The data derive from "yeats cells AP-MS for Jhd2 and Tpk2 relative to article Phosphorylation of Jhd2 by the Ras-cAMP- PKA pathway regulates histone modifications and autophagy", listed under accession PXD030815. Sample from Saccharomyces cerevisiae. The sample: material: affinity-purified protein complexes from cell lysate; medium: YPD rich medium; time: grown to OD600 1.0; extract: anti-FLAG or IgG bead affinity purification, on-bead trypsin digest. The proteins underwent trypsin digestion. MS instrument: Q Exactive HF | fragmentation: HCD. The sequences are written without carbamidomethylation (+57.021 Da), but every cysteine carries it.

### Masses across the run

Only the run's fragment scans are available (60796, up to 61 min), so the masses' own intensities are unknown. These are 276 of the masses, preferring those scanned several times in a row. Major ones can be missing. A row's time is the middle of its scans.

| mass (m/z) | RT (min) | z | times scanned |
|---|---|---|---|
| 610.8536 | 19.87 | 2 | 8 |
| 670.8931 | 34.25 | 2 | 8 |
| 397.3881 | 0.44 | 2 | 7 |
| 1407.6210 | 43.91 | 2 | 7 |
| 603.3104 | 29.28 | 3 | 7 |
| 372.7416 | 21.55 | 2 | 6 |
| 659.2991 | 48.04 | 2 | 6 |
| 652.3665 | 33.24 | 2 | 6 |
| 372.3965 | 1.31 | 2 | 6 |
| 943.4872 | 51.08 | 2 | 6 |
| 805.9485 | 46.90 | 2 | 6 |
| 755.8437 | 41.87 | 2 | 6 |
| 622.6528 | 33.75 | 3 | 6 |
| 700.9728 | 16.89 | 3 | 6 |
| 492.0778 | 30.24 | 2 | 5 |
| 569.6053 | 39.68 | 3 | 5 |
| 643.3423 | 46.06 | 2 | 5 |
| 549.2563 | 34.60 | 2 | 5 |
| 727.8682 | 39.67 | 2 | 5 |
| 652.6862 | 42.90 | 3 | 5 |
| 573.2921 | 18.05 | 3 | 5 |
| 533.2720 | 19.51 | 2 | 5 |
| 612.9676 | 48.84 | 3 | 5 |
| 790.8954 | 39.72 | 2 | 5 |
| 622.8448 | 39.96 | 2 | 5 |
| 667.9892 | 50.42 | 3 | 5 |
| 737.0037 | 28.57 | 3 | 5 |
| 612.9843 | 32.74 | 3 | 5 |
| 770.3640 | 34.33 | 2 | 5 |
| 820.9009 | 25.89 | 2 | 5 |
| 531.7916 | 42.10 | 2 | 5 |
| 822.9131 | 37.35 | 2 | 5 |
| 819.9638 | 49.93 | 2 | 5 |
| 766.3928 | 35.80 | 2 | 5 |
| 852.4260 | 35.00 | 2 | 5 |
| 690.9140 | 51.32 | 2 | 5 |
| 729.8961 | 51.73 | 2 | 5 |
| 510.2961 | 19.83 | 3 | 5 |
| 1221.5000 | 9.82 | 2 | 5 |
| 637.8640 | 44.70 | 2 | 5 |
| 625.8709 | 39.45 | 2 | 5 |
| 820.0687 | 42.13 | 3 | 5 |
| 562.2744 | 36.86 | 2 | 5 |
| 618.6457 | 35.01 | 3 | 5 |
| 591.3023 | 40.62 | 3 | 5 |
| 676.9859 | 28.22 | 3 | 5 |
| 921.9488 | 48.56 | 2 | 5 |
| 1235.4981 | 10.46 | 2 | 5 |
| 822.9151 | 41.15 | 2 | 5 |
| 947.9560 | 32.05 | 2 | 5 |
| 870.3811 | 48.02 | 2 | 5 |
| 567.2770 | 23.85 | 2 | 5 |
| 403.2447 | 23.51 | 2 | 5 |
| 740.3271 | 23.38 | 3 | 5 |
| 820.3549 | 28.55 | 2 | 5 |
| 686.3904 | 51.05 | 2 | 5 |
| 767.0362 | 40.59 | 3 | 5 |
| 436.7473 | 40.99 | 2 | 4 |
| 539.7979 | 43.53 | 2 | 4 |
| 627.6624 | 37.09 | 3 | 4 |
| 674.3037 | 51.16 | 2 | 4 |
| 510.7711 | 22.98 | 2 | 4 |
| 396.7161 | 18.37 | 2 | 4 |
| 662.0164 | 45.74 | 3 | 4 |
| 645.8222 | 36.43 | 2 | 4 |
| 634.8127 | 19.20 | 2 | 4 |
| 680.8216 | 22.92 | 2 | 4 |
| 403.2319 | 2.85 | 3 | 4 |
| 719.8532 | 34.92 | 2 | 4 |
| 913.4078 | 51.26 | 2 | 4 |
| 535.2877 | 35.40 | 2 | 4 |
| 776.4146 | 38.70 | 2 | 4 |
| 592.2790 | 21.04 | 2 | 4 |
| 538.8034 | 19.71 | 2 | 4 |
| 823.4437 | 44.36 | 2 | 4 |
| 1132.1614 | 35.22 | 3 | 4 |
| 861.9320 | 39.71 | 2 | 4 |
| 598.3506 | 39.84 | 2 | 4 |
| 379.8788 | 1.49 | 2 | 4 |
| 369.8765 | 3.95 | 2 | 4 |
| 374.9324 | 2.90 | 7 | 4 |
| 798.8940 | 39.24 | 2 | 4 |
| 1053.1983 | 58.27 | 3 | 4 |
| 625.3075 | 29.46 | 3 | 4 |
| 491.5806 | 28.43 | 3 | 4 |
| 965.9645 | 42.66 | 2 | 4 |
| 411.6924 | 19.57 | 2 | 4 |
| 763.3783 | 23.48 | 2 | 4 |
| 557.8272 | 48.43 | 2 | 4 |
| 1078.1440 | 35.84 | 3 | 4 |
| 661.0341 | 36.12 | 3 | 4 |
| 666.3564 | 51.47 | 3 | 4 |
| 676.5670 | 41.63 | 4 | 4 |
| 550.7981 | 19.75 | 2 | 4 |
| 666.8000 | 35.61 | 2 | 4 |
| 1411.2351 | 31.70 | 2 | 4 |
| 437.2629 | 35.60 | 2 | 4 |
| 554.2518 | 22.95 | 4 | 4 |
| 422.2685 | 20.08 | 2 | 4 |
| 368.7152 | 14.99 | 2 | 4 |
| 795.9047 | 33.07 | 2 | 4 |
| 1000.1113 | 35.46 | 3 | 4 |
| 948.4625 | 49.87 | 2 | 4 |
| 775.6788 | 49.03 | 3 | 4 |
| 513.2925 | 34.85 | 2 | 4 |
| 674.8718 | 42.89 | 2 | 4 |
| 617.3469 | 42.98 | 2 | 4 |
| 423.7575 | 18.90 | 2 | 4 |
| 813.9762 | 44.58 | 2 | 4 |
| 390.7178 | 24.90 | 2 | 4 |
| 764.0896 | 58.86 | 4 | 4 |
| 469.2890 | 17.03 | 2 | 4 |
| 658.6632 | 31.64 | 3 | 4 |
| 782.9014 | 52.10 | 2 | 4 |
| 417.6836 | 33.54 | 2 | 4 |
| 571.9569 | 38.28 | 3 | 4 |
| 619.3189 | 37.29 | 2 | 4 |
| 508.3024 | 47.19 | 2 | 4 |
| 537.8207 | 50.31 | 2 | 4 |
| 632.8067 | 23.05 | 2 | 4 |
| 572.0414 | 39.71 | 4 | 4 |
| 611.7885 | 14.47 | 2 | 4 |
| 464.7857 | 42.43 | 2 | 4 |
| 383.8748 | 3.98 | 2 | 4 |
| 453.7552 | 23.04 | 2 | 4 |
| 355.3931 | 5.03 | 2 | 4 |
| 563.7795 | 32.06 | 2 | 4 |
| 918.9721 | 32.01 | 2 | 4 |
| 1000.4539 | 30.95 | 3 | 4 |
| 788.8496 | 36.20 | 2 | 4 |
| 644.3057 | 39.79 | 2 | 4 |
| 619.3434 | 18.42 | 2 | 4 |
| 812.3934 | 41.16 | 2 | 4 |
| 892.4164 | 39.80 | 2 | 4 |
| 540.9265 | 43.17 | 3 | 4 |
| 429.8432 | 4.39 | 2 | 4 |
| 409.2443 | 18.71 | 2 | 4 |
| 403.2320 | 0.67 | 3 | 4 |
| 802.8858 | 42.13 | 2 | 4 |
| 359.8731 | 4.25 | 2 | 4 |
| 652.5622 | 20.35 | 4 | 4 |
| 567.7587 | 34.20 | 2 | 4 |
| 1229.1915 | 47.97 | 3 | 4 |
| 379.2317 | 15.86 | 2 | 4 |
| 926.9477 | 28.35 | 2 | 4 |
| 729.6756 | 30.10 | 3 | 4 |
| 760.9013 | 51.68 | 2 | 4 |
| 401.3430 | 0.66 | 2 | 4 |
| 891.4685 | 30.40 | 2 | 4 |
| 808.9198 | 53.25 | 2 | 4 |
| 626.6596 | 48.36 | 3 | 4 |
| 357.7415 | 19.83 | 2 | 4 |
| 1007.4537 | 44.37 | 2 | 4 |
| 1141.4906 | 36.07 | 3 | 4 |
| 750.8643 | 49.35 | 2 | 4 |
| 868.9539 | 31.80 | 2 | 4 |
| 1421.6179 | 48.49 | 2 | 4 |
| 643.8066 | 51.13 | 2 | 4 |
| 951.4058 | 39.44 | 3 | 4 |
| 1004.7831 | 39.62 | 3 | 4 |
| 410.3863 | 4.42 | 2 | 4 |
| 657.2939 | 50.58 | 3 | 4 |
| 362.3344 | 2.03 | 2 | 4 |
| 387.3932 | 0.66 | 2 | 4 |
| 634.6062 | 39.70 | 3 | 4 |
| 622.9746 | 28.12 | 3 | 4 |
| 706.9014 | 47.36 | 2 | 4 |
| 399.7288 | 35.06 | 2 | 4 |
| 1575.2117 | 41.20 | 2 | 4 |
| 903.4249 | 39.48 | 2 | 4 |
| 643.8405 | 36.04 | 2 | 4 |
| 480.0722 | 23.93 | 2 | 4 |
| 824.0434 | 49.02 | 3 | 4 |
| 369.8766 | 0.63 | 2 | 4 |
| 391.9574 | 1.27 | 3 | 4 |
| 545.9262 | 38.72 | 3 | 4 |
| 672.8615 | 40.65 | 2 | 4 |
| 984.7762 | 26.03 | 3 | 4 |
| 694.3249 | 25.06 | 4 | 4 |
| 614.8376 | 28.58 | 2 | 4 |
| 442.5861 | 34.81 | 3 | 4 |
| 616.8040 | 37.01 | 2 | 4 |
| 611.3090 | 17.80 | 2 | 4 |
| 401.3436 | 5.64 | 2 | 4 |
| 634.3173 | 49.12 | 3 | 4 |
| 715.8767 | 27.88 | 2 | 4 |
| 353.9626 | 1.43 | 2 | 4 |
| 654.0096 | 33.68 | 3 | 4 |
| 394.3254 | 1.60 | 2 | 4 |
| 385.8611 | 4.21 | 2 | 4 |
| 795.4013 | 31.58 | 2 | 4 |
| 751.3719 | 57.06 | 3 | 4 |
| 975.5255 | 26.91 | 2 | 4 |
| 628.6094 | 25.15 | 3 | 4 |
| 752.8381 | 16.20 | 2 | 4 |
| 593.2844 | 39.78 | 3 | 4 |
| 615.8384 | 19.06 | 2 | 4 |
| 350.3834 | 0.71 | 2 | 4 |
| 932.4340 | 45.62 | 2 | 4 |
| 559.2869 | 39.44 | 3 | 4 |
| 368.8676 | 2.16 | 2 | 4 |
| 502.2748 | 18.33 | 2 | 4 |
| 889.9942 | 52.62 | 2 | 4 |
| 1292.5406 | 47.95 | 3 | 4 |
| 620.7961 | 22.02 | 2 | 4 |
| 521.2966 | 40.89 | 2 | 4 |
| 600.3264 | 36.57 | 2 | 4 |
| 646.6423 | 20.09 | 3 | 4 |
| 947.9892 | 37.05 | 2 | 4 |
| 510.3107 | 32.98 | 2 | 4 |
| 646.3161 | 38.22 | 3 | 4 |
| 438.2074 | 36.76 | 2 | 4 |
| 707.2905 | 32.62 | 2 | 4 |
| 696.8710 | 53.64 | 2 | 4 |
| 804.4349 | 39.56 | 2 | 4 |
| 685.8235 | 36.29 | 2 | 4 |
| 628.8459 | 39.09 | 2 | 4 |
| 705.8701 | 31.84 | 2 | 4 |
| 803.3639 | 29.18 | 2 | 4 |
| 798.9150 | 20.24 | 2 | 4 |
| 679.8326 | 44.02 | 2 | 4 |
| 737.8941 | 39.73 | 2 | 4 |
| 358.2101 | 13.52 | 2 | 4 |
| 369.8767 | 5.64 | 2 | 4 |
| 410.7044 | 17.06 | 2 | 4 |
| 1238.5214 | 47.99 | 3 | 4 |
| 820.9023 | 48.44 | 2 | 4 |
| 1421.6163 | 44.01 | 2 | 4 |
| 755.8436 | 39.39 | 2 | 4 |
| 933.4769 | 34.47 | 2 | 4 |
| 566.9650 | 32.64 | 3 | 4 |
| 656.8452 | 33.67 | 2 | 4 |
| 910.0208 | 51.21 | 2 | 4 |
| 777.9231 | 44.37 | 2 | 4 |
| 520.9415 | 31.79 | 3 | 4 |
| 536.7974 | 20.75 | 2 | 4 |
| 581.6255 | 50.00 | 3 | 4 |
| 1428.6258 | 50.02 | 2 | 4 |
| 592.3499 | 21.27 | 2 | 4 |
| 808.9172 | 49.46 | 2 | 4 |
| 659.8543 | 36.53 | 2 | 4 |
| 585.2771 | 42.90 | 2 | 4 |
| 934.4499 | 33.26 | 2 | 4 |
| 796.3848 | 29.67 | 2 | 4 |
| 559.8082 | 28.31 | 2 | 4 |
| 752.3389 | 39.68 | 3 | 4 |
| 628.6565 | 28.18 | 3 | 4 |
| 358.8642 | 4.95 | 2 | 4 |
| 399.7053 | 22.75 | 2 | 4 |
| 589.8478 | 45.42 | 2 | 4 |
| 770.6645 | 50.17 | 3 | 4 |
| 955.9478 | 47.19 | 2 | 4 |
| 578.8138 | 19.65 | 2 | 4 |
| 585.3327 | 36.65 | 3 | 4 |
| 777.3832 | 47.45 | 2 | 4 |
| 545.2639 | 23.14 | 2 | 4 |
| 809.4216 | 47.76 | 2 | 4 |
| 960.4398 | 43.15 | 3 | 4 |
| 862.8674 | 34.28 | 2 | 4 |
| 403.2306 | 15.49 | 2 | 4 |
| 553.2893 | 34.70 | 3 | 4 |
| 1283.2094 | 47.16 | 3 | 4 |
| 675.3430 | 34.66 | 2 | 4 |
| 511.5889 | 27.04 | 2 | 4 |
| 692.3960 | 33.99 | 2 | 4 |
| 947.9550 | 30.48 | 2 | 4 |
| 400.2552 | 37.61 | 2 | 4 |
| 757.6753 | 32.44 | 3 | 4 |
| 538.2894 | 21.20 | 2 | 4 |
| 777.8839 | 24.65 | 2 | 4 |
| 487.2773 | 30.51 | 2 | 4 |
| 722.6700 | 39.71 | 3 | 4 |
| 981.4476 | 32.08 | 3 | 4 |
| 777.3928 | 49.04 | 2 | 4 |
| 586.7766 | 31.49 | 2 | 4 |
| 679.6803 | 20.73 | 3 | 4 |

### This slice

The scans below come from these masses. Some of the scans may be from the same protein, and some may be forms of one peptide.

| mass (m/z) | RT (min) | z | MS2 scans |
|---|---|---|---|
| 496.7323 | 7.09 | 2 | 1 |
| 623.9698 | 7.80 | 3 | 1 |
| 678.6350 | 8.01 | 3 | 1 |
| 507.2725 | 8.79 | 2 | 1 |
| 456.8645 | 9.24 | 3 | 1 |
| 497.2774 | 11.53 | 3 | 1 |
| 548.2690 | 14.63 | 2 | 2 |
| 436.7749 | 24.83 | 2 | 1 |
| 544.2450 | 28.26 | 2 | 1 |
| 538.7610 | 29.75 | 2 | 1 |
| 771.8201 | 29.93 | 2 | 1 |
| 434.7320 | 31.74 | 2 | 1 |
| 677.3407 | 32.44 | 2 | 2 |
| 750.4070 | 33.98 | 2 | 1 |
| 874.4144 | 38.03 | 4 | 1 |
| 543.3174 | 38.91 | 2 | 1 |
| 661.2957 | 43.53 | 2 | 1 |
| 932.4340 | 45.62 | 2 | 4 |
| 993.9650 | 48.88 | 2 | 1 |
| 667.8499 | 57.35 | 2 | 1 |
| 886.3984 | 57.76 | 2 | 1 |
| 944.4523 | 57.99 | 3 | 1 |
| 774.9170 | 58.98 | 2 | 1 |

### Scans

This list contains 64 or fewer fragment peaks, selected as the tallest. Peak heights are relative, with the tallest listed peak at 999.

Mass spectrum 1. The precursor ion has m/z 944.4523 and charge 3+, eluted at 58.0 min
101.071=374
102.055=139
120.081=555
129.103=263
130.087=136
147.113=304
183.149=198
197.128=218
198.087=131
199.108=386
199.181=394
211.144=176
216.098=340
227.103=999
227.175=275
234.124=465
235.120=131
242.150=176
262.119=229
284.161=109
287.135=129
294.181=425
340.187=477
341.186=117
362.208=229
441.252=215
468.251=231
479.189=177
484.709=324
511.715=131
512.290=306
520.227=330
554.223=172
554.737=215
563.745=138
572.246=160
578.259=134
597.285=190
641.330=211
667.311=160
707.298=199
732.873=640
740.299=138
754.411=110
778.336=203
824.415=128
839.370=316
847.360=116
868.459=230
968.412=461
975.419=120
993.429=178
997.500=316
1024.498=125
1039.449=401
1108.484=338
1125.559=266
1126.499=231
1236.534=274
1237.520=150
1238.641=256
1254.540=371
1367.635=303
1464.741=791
Matched peaks: immonium Q at 101.071 | immonium E at 102.055 | immonium F at 120.081 | y1-H2O at 129.103 | y1-NH3 at 130.087 | y1 at 147.113 | IP-CO internal at 183.149 | SQ-H2O internal at 198.087 | PE-CO internal at 199.108 | IP internal at 211.144 | SQ internal at 216.098 | PE internal at 227.103 | a2 at 234.124 | PH internal at 235.120 | QI internal at 242.150 | b2 at 262.119 | ASQ internal at 287.135 | y2 at 294.181 | IPE internal at 340.187 | y3 at 441.252 | PHED internal at 479.189 | b8(2+) at 484.709 | b9-NH3(2+) at 511.715 | y4 at 512.290 | b9(2+) at 520.227 | b10-H2O(2+) at 554.737 | b10(2+) at 563.745 | PHEDV internal at 578.259 | PELQE internal at 597.285 | y5 at 641.330 | PHEDVE internal at 707.298 | y12(2+) at 732.873 | b6 at 740.299 | y6 at 754.411 | b7 at 839.370 | y7 at 868.459 | b8 at 968.412 | y8 at 997.500 | b9 at 1039.449 | y9 at 1125.559 | b11-H2O at 1236.534 | b11-NH3 at 1237.520 | y10 at 1238.641 | b11 at 1254.540 | b12 at 1367.635 | y12 at 1464.741
Possible sequences:
  NFPHEDVEASQIPELQENLEAFFK: 0.99

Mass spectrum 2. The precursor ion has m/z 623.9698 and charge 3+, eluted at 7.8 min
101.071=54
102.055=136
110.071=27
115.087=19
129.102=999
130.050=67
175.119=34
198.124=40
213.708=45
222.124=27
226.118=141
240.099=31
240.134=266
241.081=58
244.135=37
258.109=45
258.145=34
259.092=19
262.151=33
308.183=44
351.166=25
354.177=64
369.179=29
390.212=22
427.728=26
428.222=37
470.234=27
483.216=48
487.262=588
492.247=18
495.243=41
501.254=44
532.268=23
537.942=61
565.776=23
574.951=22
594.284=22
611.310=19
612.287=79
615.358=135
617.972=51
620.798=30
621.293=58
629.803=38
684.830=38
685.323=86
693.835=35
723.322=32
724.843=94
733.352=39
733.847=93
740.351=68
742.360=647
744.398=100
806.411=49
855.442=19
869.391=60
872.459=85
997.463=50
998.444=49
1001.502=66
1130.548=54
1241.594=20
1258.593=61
Matched peaks: immonium Q at 101.071 | a1 at 102.055 | b1 at 130.050 | y1 at 175.119 | PQ-CO internal at 198.124 | PQ internal at 226.118 | QE-H2O internal at 240.099 | EK-H2O internal at 240.134 | b2-H2O at 241.081 | y4(2+) at 244.135 | QE internal at 258.109 | EK internal at 258.145 | b2 at 259.092 | y2 at 262.151 | y5(2+) at 308.183 | PQQ internal at 354.177 | b3-H2O at 369.179 | y3 at 390.212 | y7-H2O(2+) at 427.728 | y7-NH3(2+) at 428.222 | y4-NH3 at 470.234 | PQQE internal at 483.216 | y4 at 487.262 | y8-H2O(2+) at 492.247 | y12(3+) at 495.243 | y8(2+) at 501.254 | y13(3+) at 537.942 | y9(2+) at 565.776 | b5-H2O at 594.284 | y5 at 615.358 | precursor-H2O(3+) at 617.972 | y10-H2O(2+) at 620.798 | y10-NH3(2+) at 621.293 | y10(2+) at 629.803 | y11-H2O(2+) at 684.830 | y11-NH3(2+) at 685.323 | y11(2+) at 693.835 | y12-H2O(2+) at 733.352 | y12-NH3(2+) at 733.847 | b6 at 740.351 | y12(2+) at 742.360 | y6 at 744.398 | y13(2+) at 806.411 | b7 at 869.391 | y7 at 872.459 | b8 at 998.444 | y8 at 1001.502 | y9 at 1130.548 | y10 at 1258.593
Possible sequences:
  [Acetyl]-SEKPQQEEQEKPQSR: 0.99

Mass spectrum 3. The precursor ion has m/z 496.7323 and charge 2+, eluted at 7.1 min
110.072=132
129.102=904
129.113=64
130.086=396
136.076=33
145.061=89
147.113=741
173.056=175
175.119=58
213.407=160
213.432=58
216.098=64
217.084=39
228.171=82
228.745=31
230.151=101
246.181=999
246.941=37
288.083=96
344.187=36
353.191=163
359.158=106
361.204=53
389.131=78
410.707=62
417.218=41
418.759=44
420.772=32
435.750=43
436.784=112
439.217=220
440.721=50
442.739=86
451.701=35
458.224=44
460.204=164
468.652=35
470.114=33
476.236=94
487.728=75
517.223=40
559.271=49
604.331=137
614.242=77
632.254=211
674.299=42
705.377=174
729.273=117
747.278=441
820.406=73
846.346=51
Matched peaks: y1-H2O at 129.102 | y1-NH3 at 130.086 | a2 at 145.061 | y1 at 147.113 | b2 at 173.056 | DT internal at 217.084 | y2-H2O at 228.171 | TK internal at 230.151 | y2 at 246.181 | b3 at 288.083 | y6(2+) at 353.191 | KDD internal at 359.158 | y3 at 361.204 | b4 at 389.131 | y7(2+) at 410.707 | y8(2+) at 439.217 | y4-H2O at 458.224 | DTKD internal at 460.204 | y4 at 476.236 | precursor-H2O(2+) at 487.728 | b5 at 517.223 | y5 at 604.331 | b6-H2O at 614.242 | b6 at 632.254 | y6 at 705.377 | b7-H2O at 729.273 | b7 at 747.278 | y7 at 820.406 | b8 at 846.346
Possible sequences:
  DGDTKDDVK: 0.99

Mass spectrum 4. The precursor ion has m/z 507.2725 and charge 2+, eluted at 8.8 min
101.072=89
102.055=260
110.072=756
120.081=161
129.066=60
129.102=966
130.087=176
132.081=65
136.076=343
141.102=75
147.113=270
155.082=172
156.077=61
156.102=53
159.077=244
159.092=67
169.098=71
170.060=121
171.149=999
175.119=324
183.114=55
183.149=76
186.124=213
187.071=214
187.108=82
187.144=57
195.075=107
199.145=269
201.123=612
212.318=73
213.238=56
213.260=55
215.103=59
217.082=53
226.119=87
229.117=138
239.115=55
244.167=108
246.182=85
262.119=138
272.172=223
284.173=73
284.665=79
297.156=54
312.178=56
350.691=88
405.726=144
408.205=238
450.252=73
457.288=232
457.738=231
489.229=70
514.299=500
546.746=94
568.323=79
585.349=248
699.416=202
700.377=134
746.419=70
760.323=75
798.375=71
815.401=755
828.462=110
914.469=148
Matched peaks: immonium Q at 101.072 | a2 at 171.149 | y1 at 175.119 | b2 at 199.145 | y2 at 272.172 | y5-NH3(2+) at 284.665 | y6(2+) at 350.691 | y7(2+) at 408.205 | y4 at 457.288 | y8(2+) at 457.738 | y5-NH3 at 568.323 | y5 at 585.349 | y6 at 700.377 | y7-NH3 at 798.375 | y7 at 815.401 | y8 at 914.469
Possible sequences:
  VVDDQGKPR: 0.99

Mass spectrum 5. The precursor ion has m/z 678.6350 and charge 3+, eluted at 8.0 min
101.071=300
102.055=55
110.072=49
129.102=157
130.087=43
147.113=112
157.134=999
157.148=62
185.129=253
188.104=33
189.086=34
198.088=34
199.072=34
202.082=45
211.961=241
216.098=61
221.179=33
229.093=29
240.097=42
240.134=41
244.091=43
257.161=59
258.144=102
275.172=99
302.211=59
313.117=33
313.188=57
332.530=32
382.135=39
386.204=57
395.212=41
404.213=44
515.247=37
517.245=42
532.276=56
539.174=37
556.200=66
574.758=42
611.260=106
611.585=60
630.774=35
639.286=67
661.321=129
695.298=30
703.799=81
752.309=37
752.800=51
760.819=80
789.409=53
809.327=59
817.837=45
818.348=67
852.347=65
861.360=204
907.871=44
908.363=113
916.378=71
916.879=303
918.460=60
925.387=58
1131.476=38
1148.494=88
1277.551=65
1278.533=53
Matched peaks: immonium Q at 101.071 | immonium E at 102.055 | y1-H2O at 129.102 | y1-NH3 at 130.087 | y1 at 147.113 | a2 at 157.134 | b2 at 185.129 | QS-CO internal at 188.104 | QS-H2O internal at 198.088 | SN internal at 202.082 | QS internal at 216.098 | NN internal at 229.093 | NE internal at 244.091 | y2-H2O at 257.161 | y2-NH3 at 258.144 | y2 at 275.172 | b3 at 313.188 | y3-H2O at 386.204 | y6(2+) at 395.212 | y3 at 404.213 | y4-NH3 at 515.247 | y8(2+) at 517.245 | y4 at 532.276 | y9(2+) at 574.758 | y10-NH3(2+) at 630.774 | y10(2+) at 639.286 | y5 at 661.321 | y11-NH3(2+) at 695.298 | y11(2+) at 703.799 | y12-NH3(2+) at 752.309 | y12(2+) at 760.819 | y6 at 789.409 | y13-NH3(2+) at 809.327 | y13(2+) at 817.837 | y14-H2O(2+) at 852.347 | y14(2+) at 861.360 | y15-H2O(2+) at 916.378 | y15-NH3(2+) at 916.879 | y7 at 918.460 | y15(2+) at 925.387 | y9-NH3 at 1131.476 | y9 at 1148.494 | y10 at 1277.551
Possible sequences:
  AIQSNNEEDDEKEQEQK: 0.99

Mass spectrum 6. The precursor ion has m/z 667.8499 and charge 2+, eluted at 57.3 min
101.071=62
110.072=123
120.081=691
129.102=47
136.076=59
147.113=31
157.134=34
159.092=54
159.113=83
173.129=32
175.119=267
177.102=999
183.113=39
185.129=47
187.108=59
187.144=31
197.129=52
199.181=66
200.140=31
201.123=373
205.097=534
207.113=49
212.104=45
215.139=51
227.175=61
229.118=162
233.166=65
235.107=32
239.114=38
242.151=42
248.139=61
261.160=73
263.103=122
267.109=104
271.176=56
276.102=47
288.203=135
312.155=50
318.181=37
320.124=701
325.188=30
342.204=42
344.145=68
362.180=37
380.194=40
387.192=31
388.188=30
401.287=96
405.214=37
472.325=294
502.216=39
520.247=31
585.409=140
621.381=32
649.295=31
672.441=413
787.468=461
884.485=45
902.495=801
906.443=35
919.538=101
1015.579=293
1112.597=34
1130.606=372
Matched peaks: immonium F at 120.081 | IA-CO internal at 157.134 | SI-CO internal at 173.129 | y1 at 175.119 | a2 at 177.102 | SI-H2O internal at 183.113 | IA internal at 185.129 | LL-CO internal at 199.181 | SI internal at 201.123 | b2 at 205.097 | LL internal at 227.175 | DL internal at 229.118 | FD-CO internal at 235.107 | FD internal at 263.103 | y2-NH3 at 271.176 | y2 at 288.203 | b3 at 320.124 | DLD internal at 344.145 | y3 at 401.287 | y4 at 472.325 | y5 at 585.409 | y6 at 672.441 | y7 at 787.468 | y8-H2O at 884.485 | y8 at 902.495 | y9 at 1015.579 | y10-H2O at 1112.597 | y10 at 1130.606
Possible sequences:
  GFDLDDSIALLR: 0.99

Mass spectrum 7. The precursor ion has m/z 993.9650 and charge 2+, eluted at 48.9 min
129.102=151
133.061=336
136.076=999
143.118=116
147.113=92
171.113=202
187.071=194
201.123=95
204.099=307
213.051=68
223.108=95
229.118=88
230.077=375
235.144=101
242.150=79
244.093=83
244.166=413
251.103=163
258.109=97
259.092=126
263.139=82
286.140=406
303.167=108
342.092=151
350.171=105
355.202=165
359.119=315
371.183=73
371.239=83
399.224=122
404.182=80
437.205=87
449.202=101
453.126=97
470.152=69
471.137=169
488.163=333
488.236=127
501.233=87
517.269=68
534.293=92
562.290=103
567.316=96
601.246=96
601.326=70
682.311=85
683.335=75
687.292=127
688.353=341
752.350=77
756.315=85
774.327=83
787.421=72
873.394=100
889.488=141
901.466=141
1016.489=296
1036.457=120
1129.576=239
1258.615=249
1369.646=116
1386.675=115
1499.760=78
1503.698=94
Matched peaks: y1-H2O at 129.102 | y1 at 147.113 | SL internal at 201.123 | b2-NH3 at 213.051 | ID internal at 229.118 | b2 at 230.077 | LQ internal at 242.150 | NE internal at 244.093 | y2 at 244.166 | QE internal at 258.109 | EE internal at 259.092 | b3-NH3 at 342.092 | y3-H2O at 355.202 | b3 at 359.119 | b4-H2O at 470.152 | b4-NH3 at 471.137 | b4 at 488.163 | y4 at 488.236 | b5 at 601.246 | y6 at 688.353 | y7 at 787.421 | y8 at 901.466 | y9 at 1016.489 | y10 at 1129.576 | y11 at 1258.615 | y12-NH3 at 1369.646 | y12 at 1386.675 | y13 at 1499.760
Possible sequences:
  DNEELQEIDNVSLDEPK: 0.99

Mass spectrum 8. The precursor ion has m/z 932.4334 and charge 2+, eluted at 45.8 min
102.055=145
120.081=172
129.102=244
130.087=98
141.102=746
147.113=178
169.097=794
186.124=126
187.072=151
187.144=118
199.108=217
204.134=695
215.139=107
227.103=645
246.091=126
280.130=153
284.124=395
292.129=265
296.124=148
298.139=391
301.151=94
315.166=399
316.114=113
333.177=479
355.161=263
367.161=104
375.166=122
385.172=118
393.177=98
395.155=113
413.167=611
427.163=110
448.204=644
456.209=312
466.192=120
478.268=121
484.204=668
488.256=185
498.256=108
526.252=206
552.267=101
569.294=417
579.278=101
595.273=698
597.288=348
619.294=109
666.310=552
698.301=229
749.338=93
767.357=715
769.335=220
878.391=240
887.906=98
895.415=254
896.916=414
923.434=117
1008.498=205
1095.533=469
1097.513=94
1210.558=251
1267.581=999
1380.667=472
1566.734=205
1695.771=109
Matched peaks: immonium E at 102.055 | immonium F at 120.081 | y1-H2O at 129.102 | y1-NH3 at 130.087 | a2 at 141.102 | y1 at 147.113 | b2 at 169.097 | y2-H2O at 186.124 | EG internal at 187.072 | PE-CO internal at 199.108 | y2 at 204.134 | PE internal at 227.103 | b3-H2O at 280.130 | PEG internal at 284.124 | b3 at 298.139 | QTA internal at 301.151 | y3-H2O at 315.166 | EGE internal at 316.114 | y3 at 333.177 | b4 at 355.161 | PEGE internal at 413.167 | y4 at 448.204 | a5 at 456.209 | b5-H2O at 466.192 | b5 at 484.204 | PEGEL internal at 526.252 | a6 at 569.294 | b6-H2O at 579.278 | y5 at 595.273 | b6 at 597.288 | y6 at 666.310 | y7 at 767.357 | b8 at 769.335 | y8-NH3 at 878.391 | y17-H2O(2+) at 887.906 | y8 at 895.415 | y17(2+) at 896.916 | precursor-H2O(2+) at 923.434 | y9 at 1008.498 | y10 at 1095.533 | b11 at 1097.513 | y11 at 1210.558 | y12 at 1267.581 | y13 at 1380.667 | y15 at 1566.734 | y16 at 1695.771
Possible sequences:
  APEGELGDSLQTAFDEGK: 0.99

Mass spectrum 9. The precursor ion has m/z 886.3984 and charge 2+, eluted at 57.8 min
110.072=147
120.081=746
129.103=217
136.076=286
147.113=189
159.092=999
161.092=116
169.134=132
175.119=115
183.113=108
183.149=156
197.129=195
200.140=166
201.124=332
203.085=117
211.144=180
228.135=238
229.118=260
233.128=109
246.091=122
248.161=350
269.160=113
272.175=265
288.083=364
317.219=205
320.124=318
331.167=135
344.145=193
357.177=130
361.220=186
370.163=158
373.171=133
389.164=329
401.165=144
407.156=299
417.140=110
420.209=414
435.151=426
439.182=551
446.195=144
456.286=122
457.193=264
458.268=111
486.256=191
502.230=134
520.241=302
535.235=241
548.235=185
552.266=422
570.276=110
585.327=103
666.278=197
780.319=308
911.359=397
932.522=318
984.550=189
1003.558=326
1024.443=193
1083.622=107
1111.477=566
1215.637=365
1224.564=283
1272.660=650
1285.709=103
Matched peaks: immonium F at 120.081 | y1-H2O at 129.103 | y1 at 147.113 | a2 at 201.124 | b2 at 229.118 | y2 at 248.161 | DDG internal at 288.083 | DGF internal at 320.124 | b3 at 344.145 | a4 at 373.171 | b4 at 401.165 | y4 at 420.209 | DDGF internal at 435.151 | a5 at 520.241 | y5 at 535.235 | b5 at 548.235 | y6 at 666.278 | y7 at 780.319 | y8 at 911.359 | y9 at 1024.443 | y10 at 1111.477 | y11 at 1224.564
Possible sequences:
  IDDGFLSLMNMDGDTK: 0.99

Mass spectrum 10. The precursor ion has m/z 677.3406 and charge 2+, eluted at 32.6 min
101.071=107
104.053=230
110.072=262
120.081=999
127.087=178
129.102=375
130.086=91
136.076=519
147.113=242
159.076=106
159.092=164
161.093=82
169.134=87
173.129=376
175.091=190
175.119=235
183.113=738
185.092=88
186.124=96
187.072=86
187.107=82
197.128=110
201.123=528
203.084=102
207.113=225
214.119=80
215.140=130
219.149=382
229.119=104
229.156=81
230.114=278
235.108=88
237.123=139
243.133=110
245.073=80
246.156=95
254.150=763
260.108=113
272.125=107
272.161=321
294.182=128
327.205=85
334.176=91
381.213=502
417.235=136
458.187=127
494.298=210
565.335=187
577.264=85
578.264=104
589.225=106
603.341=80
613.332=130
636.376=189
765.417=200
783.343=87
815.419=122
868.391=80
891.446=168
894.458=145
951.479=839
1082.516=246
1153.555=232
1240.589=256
Matched peaks: immonium M at 104.053 | immonium F at 120.081 | y1-H2O at 129.102 | y1-NH3 at 130.086 | y1 at 147.113 | SA internal at 159.076 | a2 at 173.129 | AM-CO internal at 175.091 | b2-H2O at 183.113 | GE internal at 187.072 | b2 at 201.123 | AM internal at 203.084 | SF-CO internal at 207.113 | SF internal at 235.108 | b3-H2O at 254.150 | AMG internal at 260.108 | EAA internal at 272.125 | b3 at 272.161 | y2 at 294.182 | y3 at 381.213 | y4 at 494.298 | y5 at 565.335 | y6 at 636.376 | y7 at 765.417 | y8 at 894.458 | y9 at 951.479 | y10 at 1082.516 | y11 at 1153.555 | y12 at 1240.589
Possible sequences:
  ISAMGEEAAISFK: 0.99

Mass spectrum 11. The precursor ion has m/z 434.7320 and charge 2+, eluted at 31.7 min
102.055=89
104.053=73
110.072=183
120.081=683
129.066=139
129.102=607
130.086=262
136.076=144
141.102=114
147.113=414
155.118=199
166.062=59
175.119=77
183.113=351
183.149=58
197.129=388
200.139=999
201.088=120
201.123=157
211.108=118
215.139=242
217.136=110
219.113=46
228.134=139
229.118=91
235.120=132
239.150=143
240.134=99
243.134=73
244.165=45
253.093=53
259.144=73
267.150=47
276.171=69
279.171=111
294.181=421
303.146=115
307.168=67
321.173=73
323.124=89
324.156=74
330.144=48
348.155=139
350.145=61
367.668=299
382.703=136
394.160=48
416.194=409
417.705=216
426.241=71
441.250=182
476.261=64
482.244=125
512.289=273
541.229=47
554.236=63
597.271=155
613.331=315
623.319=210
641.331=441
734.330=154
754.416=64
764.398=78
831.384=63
Compared with scan 1, the neutral mass is about 1962.89 Da lighter. Recurring here: scan 1's y1, y2, y3, y4, y5 and y6.
Matched peaks: immonium E at 102.055 | immonium F at 120.081 | y1-H2O at 129.102 | y1-NH3 at 130.086 | y1 at 147.113 | a2 at 200.139 | b2-NH3 at 211.108 | b2 at 228.134 | y2-H2O at 276.171 | y2 at 294.181 | y5(2+) at 321.173 | EAF-H2O internal at 330.144 | EAF internal at 348.155 | y3 at 441.250 | y4 at 512.289 | y5-H2O at 623.319 | y5 at 641.331 | y6 at 754.416
Possible sequences:
  NLEAFFK: 0.99

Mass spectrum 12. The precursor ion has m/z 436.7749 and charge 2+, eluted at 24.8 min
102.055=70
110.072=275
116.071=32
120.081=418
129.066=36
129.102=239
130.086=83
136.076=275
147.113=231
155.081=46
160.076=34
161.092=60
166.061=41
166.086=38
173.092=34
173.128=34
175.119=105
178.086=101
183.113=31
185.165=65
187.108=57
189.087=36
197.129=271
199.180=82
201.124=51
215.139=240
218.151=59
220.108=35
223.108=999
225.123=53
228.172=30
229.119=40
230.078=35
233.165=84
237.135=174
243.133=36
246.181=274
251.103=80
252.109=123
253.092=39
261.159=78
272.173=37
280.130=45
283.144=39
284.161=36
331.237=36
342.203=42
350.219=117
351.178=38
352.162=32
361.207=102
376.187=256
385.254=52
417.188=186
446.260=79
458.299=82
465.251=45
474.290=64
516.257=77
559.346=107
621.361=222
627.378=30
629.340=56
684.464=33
Matched peaks: y1-H2O at 129.102 | y1-NH3 at 130.086 | y1 at 147.113 | a2 at 161.092 | b2 at 189.087 | b3-H2O at 284.161 | y4 at 458.299 | y6 at 684.464
Possible sequences:
  TSLLPTIK: 0.90

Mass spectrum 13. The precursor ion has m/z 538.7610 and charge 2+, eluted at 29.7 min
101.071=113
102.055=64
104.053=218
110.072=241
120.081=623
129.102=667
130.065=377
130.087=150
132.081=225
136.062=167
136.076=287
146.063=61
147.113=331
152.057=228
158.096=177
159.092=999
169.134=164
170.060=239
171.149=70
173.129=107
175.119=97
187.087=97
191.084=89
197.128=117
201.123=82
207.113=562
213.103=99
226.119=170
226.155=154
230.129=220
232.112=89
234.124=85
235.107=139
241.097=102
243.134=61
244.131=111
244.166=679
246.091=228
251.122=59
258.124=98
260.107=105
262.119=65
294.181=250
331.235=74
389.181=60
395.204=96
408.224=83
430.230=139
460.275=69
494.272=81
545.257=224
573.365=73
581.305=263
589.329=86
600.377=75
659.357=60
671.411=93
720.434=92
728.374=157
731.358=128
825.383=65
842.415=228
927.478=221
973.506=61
Matched peaks: immonium F at 120.081 | immonium Y at 136.076 | y1 at 175.119 | a2 at 207.113 | b2 at 235.107 | y3 at 395.204 | y4 at 494.272 | y5 at 581.305 | y6 at 728.374 | y7-NH3 at 825.383 | y7 at 842.415
Possible sequences:
  SFNFSVYGR: 0.99

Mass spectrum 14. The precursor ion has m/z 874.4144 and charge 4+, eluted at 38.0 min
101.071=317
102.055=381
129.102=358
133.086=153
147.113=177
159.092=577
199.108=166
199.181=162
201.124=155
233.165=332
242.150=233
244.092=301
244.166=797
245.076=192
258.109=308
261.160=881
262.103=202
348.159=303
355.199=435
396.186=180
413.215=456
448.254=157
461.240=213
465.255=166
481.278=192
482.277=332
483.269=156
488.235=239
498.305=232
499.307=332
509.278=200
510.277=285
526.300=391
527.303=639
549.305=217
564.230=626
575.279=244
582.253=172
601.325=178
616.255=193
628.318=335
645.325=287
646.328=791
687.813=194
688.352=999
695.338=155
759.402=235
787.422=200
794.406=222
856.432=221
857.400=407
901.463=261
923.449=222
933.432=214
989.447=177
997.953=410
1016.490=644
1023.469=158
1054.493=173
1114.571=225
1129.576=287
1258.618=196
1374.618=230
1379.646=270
Matched peaks: immonium Q at 101.071 | immonium E at 102.055 | y1-H2O at 129.102 | y1 at 147.113 | a2 at 199.181 | y2 at 244.166 | y3-H2O at 355.199 | y4 at 488.235 | y5 at 601.325 | y6 at 688.352 | b6 at 695.338 | y7 at 787.422 | b7 at 794.406 | y8 at 901.463 | b8 at 923.449 | b16(2+) at 933.432 | b17-NH3(2+) at 989.447 | b17(2+) at 997.953 | y9 at 1016.490 | b18(2+) at 1054.493 | y10 at 1129.576 | y11 at 1258.618 | b12 at 1379.646
Possible sequences:
  IIEHSDVENENVKDNEELQEIDNVSLDEPK picked at isotope +1: 0.80
  IIEHSDVENENVKDNEELQ[Deamidated]EIDNVSLDEPK: 0.20
A deamidated peptide is hard to tell from a heavier isotope of the unmodified one.

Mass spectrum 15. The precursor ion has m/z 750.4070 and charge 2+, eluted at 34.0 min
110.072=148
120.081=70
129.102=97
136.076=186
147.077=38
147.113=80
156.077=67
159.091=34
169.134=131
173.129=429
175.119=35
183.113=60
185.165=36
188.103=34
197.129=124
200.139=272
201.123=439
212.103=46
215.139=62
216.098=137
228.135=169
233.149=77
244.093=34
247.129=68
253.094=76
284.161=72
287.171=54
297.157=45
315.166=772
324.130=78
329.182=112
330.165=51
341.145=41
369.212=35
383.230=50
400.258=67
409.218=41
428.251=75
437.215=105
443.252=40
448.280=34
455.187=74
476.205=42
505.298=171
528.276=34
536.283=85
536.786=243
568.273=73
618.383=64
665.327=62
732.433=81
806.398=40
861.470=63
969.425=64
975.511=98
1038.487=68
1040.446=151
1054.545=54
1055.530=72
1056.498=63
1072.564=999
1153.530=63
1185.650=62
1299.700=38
Matched peaks: y1-H2O at 129.102 | y1 at 147.113 | a2 at 173.129 | b2-H2O at 183.113 | TL-H2O internal at 197.129 | LN-CO internal at 200.139 | b2 at 201.123 | PN internal at 212.103 | TL internal at 215.139 | NE-CO internal at 216.098 | LN internal at 228.135 | NE internal at 244.093 | a3 at 287.171 | b3-H2O at 297.157 | b3 at 315.166 | PNE internal at 341.145 | a4 at 400.258 | b4 at 428.251 | y4 at 448.280 | PNEN internal at 455.187 | y5 at 505.298 | y10-NH3(2+) at 528.276 | y10(2+) at 536.786 | PNENI internal at 568.273 | y6 at 618.383 | y8 at 861.470 | y9 at 975.511 | y10-H2O at 1054.545 | y10-NH3 at 1055.530 | y10 at 1072.564 | y11 at 1185.650 | y12 at 1299.700
Possible sequences:
  SLNLPNENIGSTLK: 0.99

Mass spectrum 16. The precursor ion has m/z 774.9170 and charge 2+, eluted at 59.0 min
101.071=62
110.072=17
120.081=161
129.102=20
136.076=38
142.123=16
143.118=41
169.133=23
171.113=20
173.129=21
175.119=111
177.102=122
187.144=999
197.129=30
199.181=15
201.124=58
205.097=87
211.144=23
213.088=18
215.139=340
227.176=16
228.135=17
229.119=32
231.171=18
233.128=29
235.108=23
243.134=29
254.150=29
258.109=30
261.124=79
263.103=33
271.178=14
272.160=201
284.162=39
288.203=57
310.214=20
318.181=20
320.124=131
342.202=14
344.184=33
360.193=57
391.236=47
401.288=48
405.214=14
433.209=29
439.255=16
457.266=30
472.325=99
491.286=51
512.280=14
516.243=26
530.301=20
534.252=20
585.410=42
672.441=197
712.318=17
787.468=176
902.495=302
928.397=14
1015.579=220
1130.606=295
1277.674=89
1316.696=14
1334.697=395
Against scan 6, the neutral mass is about 214.13 Da heavier. The peaks in common include that scan's y3, y4, y5, y6, y7, y8, y9 and y10. Shifted by that mass: scan 6's b3 to 534.252 (b5 here).
Matched peaks: immonium F at 120.081 | LG-CO internal at 143.118 | LG internal at 171.113 | SI-CO internal at 173.129 | y1 at 175.119 | GF-CO internal at 177.102 | a2 at 187.144 | b2-H2O at 197.129 | LL-CO internal at 199.181 | SI internal at 201.124 | GF internal at 205.097 | b2 at 215.139 | LL internal at 227.176 | DL internal at 229.119 | FD-CO internal at 235.108 | b3-H2O at 254.150 | FD internal at 263.103 | y2-NH3 at 271.178 | b3 at 272.160 | y2 at 288.203 | LGF internal at 318.181 | GFD internal at 320.124 | y3 at 401.288 | LGFD internal at 433.209 | y4 at 472.325 | b5-H2O at 516.243 | b5 at 534.252 | y5 at 585.410 | y6 at 672.441 | y7 at 787.468 | y8 at 902.495 | y9 at 1015.579 | y10 at 1130.606 | y11 at 1277.674 | y12-H2O at 1316.696 | y12 at 1334.697
Possible sequences:
  TLGFDLDDSIALLR: 0.99

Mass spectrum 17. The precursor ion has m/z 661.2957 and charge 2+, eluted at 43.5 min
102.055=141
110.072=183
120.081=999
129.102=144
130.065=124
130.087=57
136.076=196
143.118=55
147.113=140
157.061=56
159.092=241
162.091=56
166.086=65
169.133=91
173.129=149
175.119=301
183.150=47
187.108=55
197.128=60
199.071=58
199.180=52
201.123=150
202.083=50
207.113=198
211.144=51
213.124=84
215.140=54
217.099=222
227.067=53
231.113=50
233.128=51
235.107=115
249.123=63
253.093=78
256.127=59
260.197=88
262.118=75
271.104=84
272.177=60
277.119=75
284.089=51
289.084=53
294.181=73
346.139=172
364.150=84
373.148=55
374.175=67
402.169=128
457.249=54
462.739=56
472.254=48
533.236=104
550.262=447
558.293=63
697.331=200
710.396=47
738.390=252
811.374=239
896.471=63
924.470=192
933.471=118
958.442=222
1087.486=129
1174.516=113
Matched peaks: immonium E at 102.055 | immonium F at 120.081 | immonium Y at 136.076 | y1 at 175.119 | a2 at 207.113 | b2-H2O at 217.099 | b2 at 235.107 | EF-CO internal at 249.123 | FN internal at 262.118 | EF internal at 277.119 | b3-H2O at 346.139 | b3 at 364.150 | y4-NH3 at 533.236 | y4 at 550.262 | y5 at 697.331 | y6 at 811.374 | y7 at 958.442 | y8 at 1087.486 | y9 at 1174.516
Possible sequences:
  FSEFNFPYDR: 0.99

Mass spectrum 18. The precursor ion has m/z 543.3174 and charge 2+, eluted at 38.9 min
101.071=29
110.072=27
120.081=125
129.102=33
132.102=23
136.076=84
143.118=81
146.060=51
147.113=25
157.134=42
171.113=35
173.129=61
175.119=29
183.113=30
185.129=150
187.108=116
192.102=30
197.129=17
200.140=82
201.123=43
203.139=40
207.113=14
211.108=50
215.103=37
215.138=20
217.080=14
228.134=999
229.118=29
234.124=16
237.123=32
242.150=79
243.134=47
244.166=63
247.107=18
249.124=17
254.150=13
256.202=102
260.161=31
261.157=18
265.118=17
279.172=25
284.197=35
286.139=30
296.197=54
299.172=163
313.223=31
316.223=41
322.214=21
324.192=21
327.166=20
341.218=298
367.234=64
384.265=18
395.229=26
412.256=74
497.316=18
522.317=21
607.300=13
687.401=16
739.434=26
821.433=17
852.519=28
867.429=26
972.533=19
Matched peaks: y1-H2O at 129.102 | a2 at 143.118 | y1 at 147.113 | b2 at 171.113 | y2 at 261.157 | b3 at 286.139 | y6 at 687.401 | y9 at 972.533
Possible sequences:
  IGDIVDVLNK: 0.65

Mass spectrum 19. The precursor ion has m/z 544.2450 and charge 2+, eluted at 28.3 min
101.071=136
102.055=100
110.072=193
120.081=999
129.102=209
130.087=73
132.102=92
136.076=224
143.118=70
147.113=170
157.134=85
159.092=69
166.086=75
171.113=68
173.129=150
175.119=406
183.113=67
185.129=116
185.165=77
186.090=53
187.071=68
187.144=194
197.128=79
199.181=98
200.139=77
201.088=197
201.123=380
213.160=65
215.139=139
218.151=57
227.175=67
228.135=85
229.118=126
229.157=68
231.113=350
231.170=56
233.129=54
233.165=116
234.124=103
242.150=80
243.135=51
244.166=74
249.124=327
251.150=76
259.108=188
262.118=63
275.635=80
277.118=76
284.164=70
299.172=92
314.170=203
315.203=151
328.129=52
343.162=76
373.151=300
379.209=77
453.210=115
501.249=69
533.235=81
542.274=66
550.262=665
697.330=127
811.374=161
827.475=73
Against scan 17, the neutral mass is about 234.10 Da lighter. Recurring here: that scan's y1, y4, y5 and y6.
Matched peaks: a1 at 102.055 | immonium F at 120.081 | immonium Y at 136.076 | y1 at 175.119 | FN-CO internal at 234.124 | a2 at 249.124 | b2-H2O at 259.108 | FN internal at 262.118 | y4(2+) at 275.635 | b2 at 277.118 | b3-H2O at 373.151 | y3 at 453.210 | y4-NH3 at 533.235 | y4 at 550.262 | y5 at 697.330 | y6 at 811.374
Possible sequences:
  EFNFPYDR: 0.99

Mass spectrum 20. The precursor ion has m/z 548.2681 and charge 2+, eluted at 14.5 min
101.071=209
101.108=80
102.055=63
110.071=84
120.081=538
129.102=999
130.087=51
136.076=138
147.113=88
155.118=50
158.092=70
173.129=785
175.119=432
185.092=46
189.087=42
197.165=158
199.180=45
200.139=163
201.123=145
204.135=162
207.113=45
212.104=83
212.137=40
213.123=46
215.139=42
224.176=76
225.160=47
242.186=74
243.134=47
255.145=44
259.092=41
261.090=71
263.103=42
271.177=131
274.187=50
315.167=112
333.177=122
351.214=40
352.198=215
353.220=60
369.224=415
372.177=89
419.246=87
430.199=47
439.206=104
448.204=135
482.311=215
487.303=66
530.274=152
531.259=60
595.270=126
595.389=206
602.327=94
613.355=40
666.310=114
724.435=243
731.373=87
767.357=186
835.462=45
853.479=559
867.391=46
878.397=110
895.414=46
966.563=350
Relative to scan 8, this peptide measures about 768.33 Da lighter. Shared peaks include scan 8's y1, y2, y3, y4, y5, y6, y7 and y8.
Matched peaks: immonium Q at 101.071 | immonium K at 101.108 | immonium E at 102.055 | immonium F at 120.081 | y1-H2O at 129.102 | y1-NH3 at 130.087 | y1 at 147.113 | a2 at 173.129 | b2 at 201.123 | y2 at 204.135 | y3-H2O at 315.167 | y3 at 333.177 | y8-H2O(2+) at 439.206 | y4 at 448.204 | y5 at 595.270 | y6 at 666.310 | y7 at 767.357 | y8 at 895.414
Possible sequences:
  SLQTAFDEGK: 0.99

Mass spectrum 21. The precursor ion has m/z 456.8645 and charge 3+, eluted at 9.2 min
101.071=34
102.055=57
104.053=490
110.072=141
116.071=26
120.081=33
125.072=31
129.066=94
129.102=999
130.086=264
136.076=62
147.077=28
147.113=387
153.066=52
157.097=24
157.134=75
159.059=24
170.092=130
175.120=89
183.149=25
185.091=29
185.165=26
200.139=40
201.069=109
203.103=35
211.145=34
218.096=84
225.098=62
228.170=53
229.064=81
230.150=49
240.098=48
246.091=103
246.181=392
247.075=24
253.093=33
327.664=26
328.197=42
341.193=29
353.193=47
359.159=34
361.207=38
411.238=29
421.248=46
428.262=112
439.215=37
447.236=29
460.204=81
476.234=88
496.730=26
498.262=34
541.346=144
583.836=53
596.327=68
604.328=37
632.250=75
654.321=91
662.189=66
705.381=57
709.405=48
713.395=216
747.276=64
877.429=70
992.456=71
Compared with scan 3, the neutral mass is about 376.12 Da heavier. Recurring here: scan 3's y1, y2, y3, y4, y5, y6, y6(2+) and y8(2+).
Matched peaks: immonium M at 104.053 | y1-H2O at 129.102 | y1-NH3 at 130.086 | y1 at 147.113 | a2 at 218.096 | y2-H2O at 228.170 | b2-NH3 at 229.064 | b2 at 246.091 | y2 at 246.181 | y6(2+) at 353.193 | KDD internal at 359.159 | y3 at 361.207 | y8(2+) at 439.215 | DTKD internal at 460.204 | y4 at 476.234 | y9(2+) at 496.730 | y5 at 604.328 | y6 at 705.381 | y8 at 877.429 | y9 at 992.456
Possible sequences:
  MNMDGDTKDDVK: 0.99

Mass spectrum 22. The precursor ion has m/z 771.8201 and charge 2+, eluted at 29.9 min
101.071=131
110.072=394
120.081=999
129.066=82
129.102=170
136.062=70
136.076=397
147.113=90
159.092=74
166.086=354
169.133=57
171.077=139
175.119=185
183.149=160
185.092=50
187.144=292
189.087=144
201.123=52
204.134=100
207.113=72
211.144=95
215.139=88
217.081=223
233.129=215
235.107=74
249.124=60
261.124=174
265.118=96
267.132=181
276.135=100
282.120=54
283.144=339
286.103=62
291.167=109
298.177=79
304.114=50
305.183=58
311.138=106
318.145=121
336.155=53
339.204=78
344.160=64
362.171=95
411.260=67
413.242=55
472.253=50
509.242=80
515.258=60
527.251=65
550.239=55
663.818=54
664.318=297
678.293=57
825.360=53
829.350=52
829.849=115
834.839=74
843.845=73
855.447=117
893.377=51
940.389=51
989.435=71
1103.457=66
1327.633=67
Matched peaks: immonium F at 120.081 | y1-H2O at 129.102 | immonium Y at 136.076 | y1 at 147.113 | y2 at 204.134 | a2 at 283.144 | y3 at 305.183 | b2 at 311.138 | y6 at 678.293 | y7 at 825.360 | y8 at 940.389 | y9 at 1103.457
Possible sequences:
  FYEYDFDEETGK: 0.95

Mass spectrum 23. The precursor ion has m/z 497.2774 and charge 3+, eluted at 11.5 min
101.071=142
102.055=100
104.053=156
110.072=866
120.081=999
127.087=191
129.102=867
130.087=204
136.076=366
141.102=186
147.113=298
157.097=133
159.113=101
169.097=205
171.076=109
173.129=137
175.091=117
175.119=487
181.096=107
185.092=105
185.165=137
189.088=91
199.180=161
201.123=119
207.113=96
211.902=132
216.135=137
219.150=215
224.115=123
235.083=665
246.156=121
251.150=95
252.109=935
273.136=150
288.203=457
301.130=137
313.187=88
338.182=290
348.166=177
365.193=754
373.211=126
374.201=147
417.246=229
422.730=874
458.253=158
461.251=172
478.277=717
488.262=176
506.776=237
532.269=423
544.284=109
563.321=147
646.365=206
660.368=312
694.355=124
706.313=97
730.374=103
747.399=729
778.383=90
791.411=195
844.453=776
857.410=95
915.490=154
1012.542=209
Matched peaks: immonium E at 102.055 | immonium H at 110.072 | PA-CO internal at 141.102 | PS-CO internal at 157.097 | PA internal at 169.097 | y1 at 175.119 | PS internal at 185.092 | SK internal at 216.135 | a2 at 224.115 | b2-NH3 at 235.083 | HI internal at 251.150 | b2 at 252.109 | y2 at 288.203 | PSK internal at 313.187 | b3-NH3 at 348.166 | b3 at 365.193 | y6(2+) at 374.201 | y3 at 417.246 | y7(2+) at 422.730 | y8(2+) at 458.253 | b4-NH3 at 461.251 | b4 at 478.277 | y9(2+) at 506.776 | y4 at 532.269 | y10(2+) at 563.321 | b6 at 646.365 | y5 at 660.368 | y6-NH3 at 730.374 | y6 at 747.399 | y7 at 844.453 | y8 at 915.490 | y9 at 1012.542
Possible sequences:
  NHILPAPSKDEIR: 0.99

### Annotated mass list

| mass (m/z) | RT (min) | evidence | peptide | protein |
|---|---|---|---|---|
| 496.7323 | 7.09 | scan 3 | DGDTKDDVK | HYP2 |
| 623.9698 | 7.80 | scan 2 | [Acetyl]-SEKPQQEEQEKPQSR | LHP1 |
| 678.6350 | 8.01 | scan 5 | AIQSNNEEDDEKEQEQK | UBP1 |
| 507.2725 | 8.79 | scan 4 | VVDDQGKPR | PNO1 |
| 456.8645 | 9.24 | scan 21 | MNMDGDTKDDVK | HYP2 |
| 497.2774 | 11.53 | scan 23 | NHILPAPSKDEIR | HEK2 |
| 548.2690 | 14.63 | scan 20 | SLQTAFDEGK | HYP2 |
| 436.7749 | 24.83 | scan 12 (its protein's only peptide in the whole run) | TSLLPTIK | RPR2 (rests on one peptide) |
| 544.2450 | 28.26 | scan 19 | EFNFPYDR | LHP1 |
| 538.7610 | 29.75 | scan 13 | SFNFSVYGR | TVP18 |
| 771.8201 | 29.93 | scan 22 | FYEYDFDEETGK | UBP1 |
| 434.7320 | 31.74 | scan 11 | NLEAFFK | LHP1 |
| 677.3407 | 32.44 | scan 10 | ISAMGEEAAISFK | HYP2 (or a close relative) |
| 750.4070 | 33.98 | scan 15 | SLNLPNENIGSTLK | UBP1 |
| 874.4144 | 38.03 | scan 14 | IIEHSDVENENVKDNEELQEIDNVSLDEPK picked at isotope +1 (uncertain) | UBP1 |
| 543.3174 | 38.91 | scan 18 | IGDIVDVLNK (uncertain) | HEK2, if the peptide is right |
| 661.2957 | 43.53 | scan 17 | FSEFNFPYDR | LHP1 |
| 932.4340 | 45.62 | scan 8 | APEGELGDSLQTAFDEGK | HYP2 |
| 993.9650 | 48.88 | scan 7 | DNEELQEIDNVSLDEPK | UBP1 |
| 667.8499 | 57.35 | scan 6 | GFDLDDSIALLR | PNO1 |
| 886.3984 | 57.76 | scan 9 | IDDGFLSLMNMDGDTK | HYP2 |
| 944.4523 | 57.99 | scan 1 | NFPHEDVEASQIPELQENLEAFFK | LHP1 |
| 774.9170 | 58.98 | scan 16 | TLGFDLDDSIALLR | PNO1 |

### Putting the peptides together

- Scans 1, 2, 11, 17 and 19: 5 peptides of La protein homolog (LHP1, P33399). These scans cover residues 2-16, 41-50 and 129-152 of its 275 residues.
- Scans 3, 8, 9, 10, 20 and 21: 6 peptides of Eukaryotic translation initiation factor 5A-1 (HYP2, P23301). These scans cover residues 95-132 and 139-151 of its 157 residues. 1 of the peptides could also come from a close relative.
- Scans 4, 6 and 16: 3 peptides of Pre-rRNA-processing protein PNO1 (PNO1, Q99216). These scans cover residues 72-80 and 163-176 of its 274 residues.
- Scans 5, 7, 14, 15 and 22: 5 peptides of Ubiquitin carboxyl-terminal hydrolase 1 (UBP1, P25037). These scans cover residues 355-368, 614-643, 734-745 and 752-768 of its 809 residues.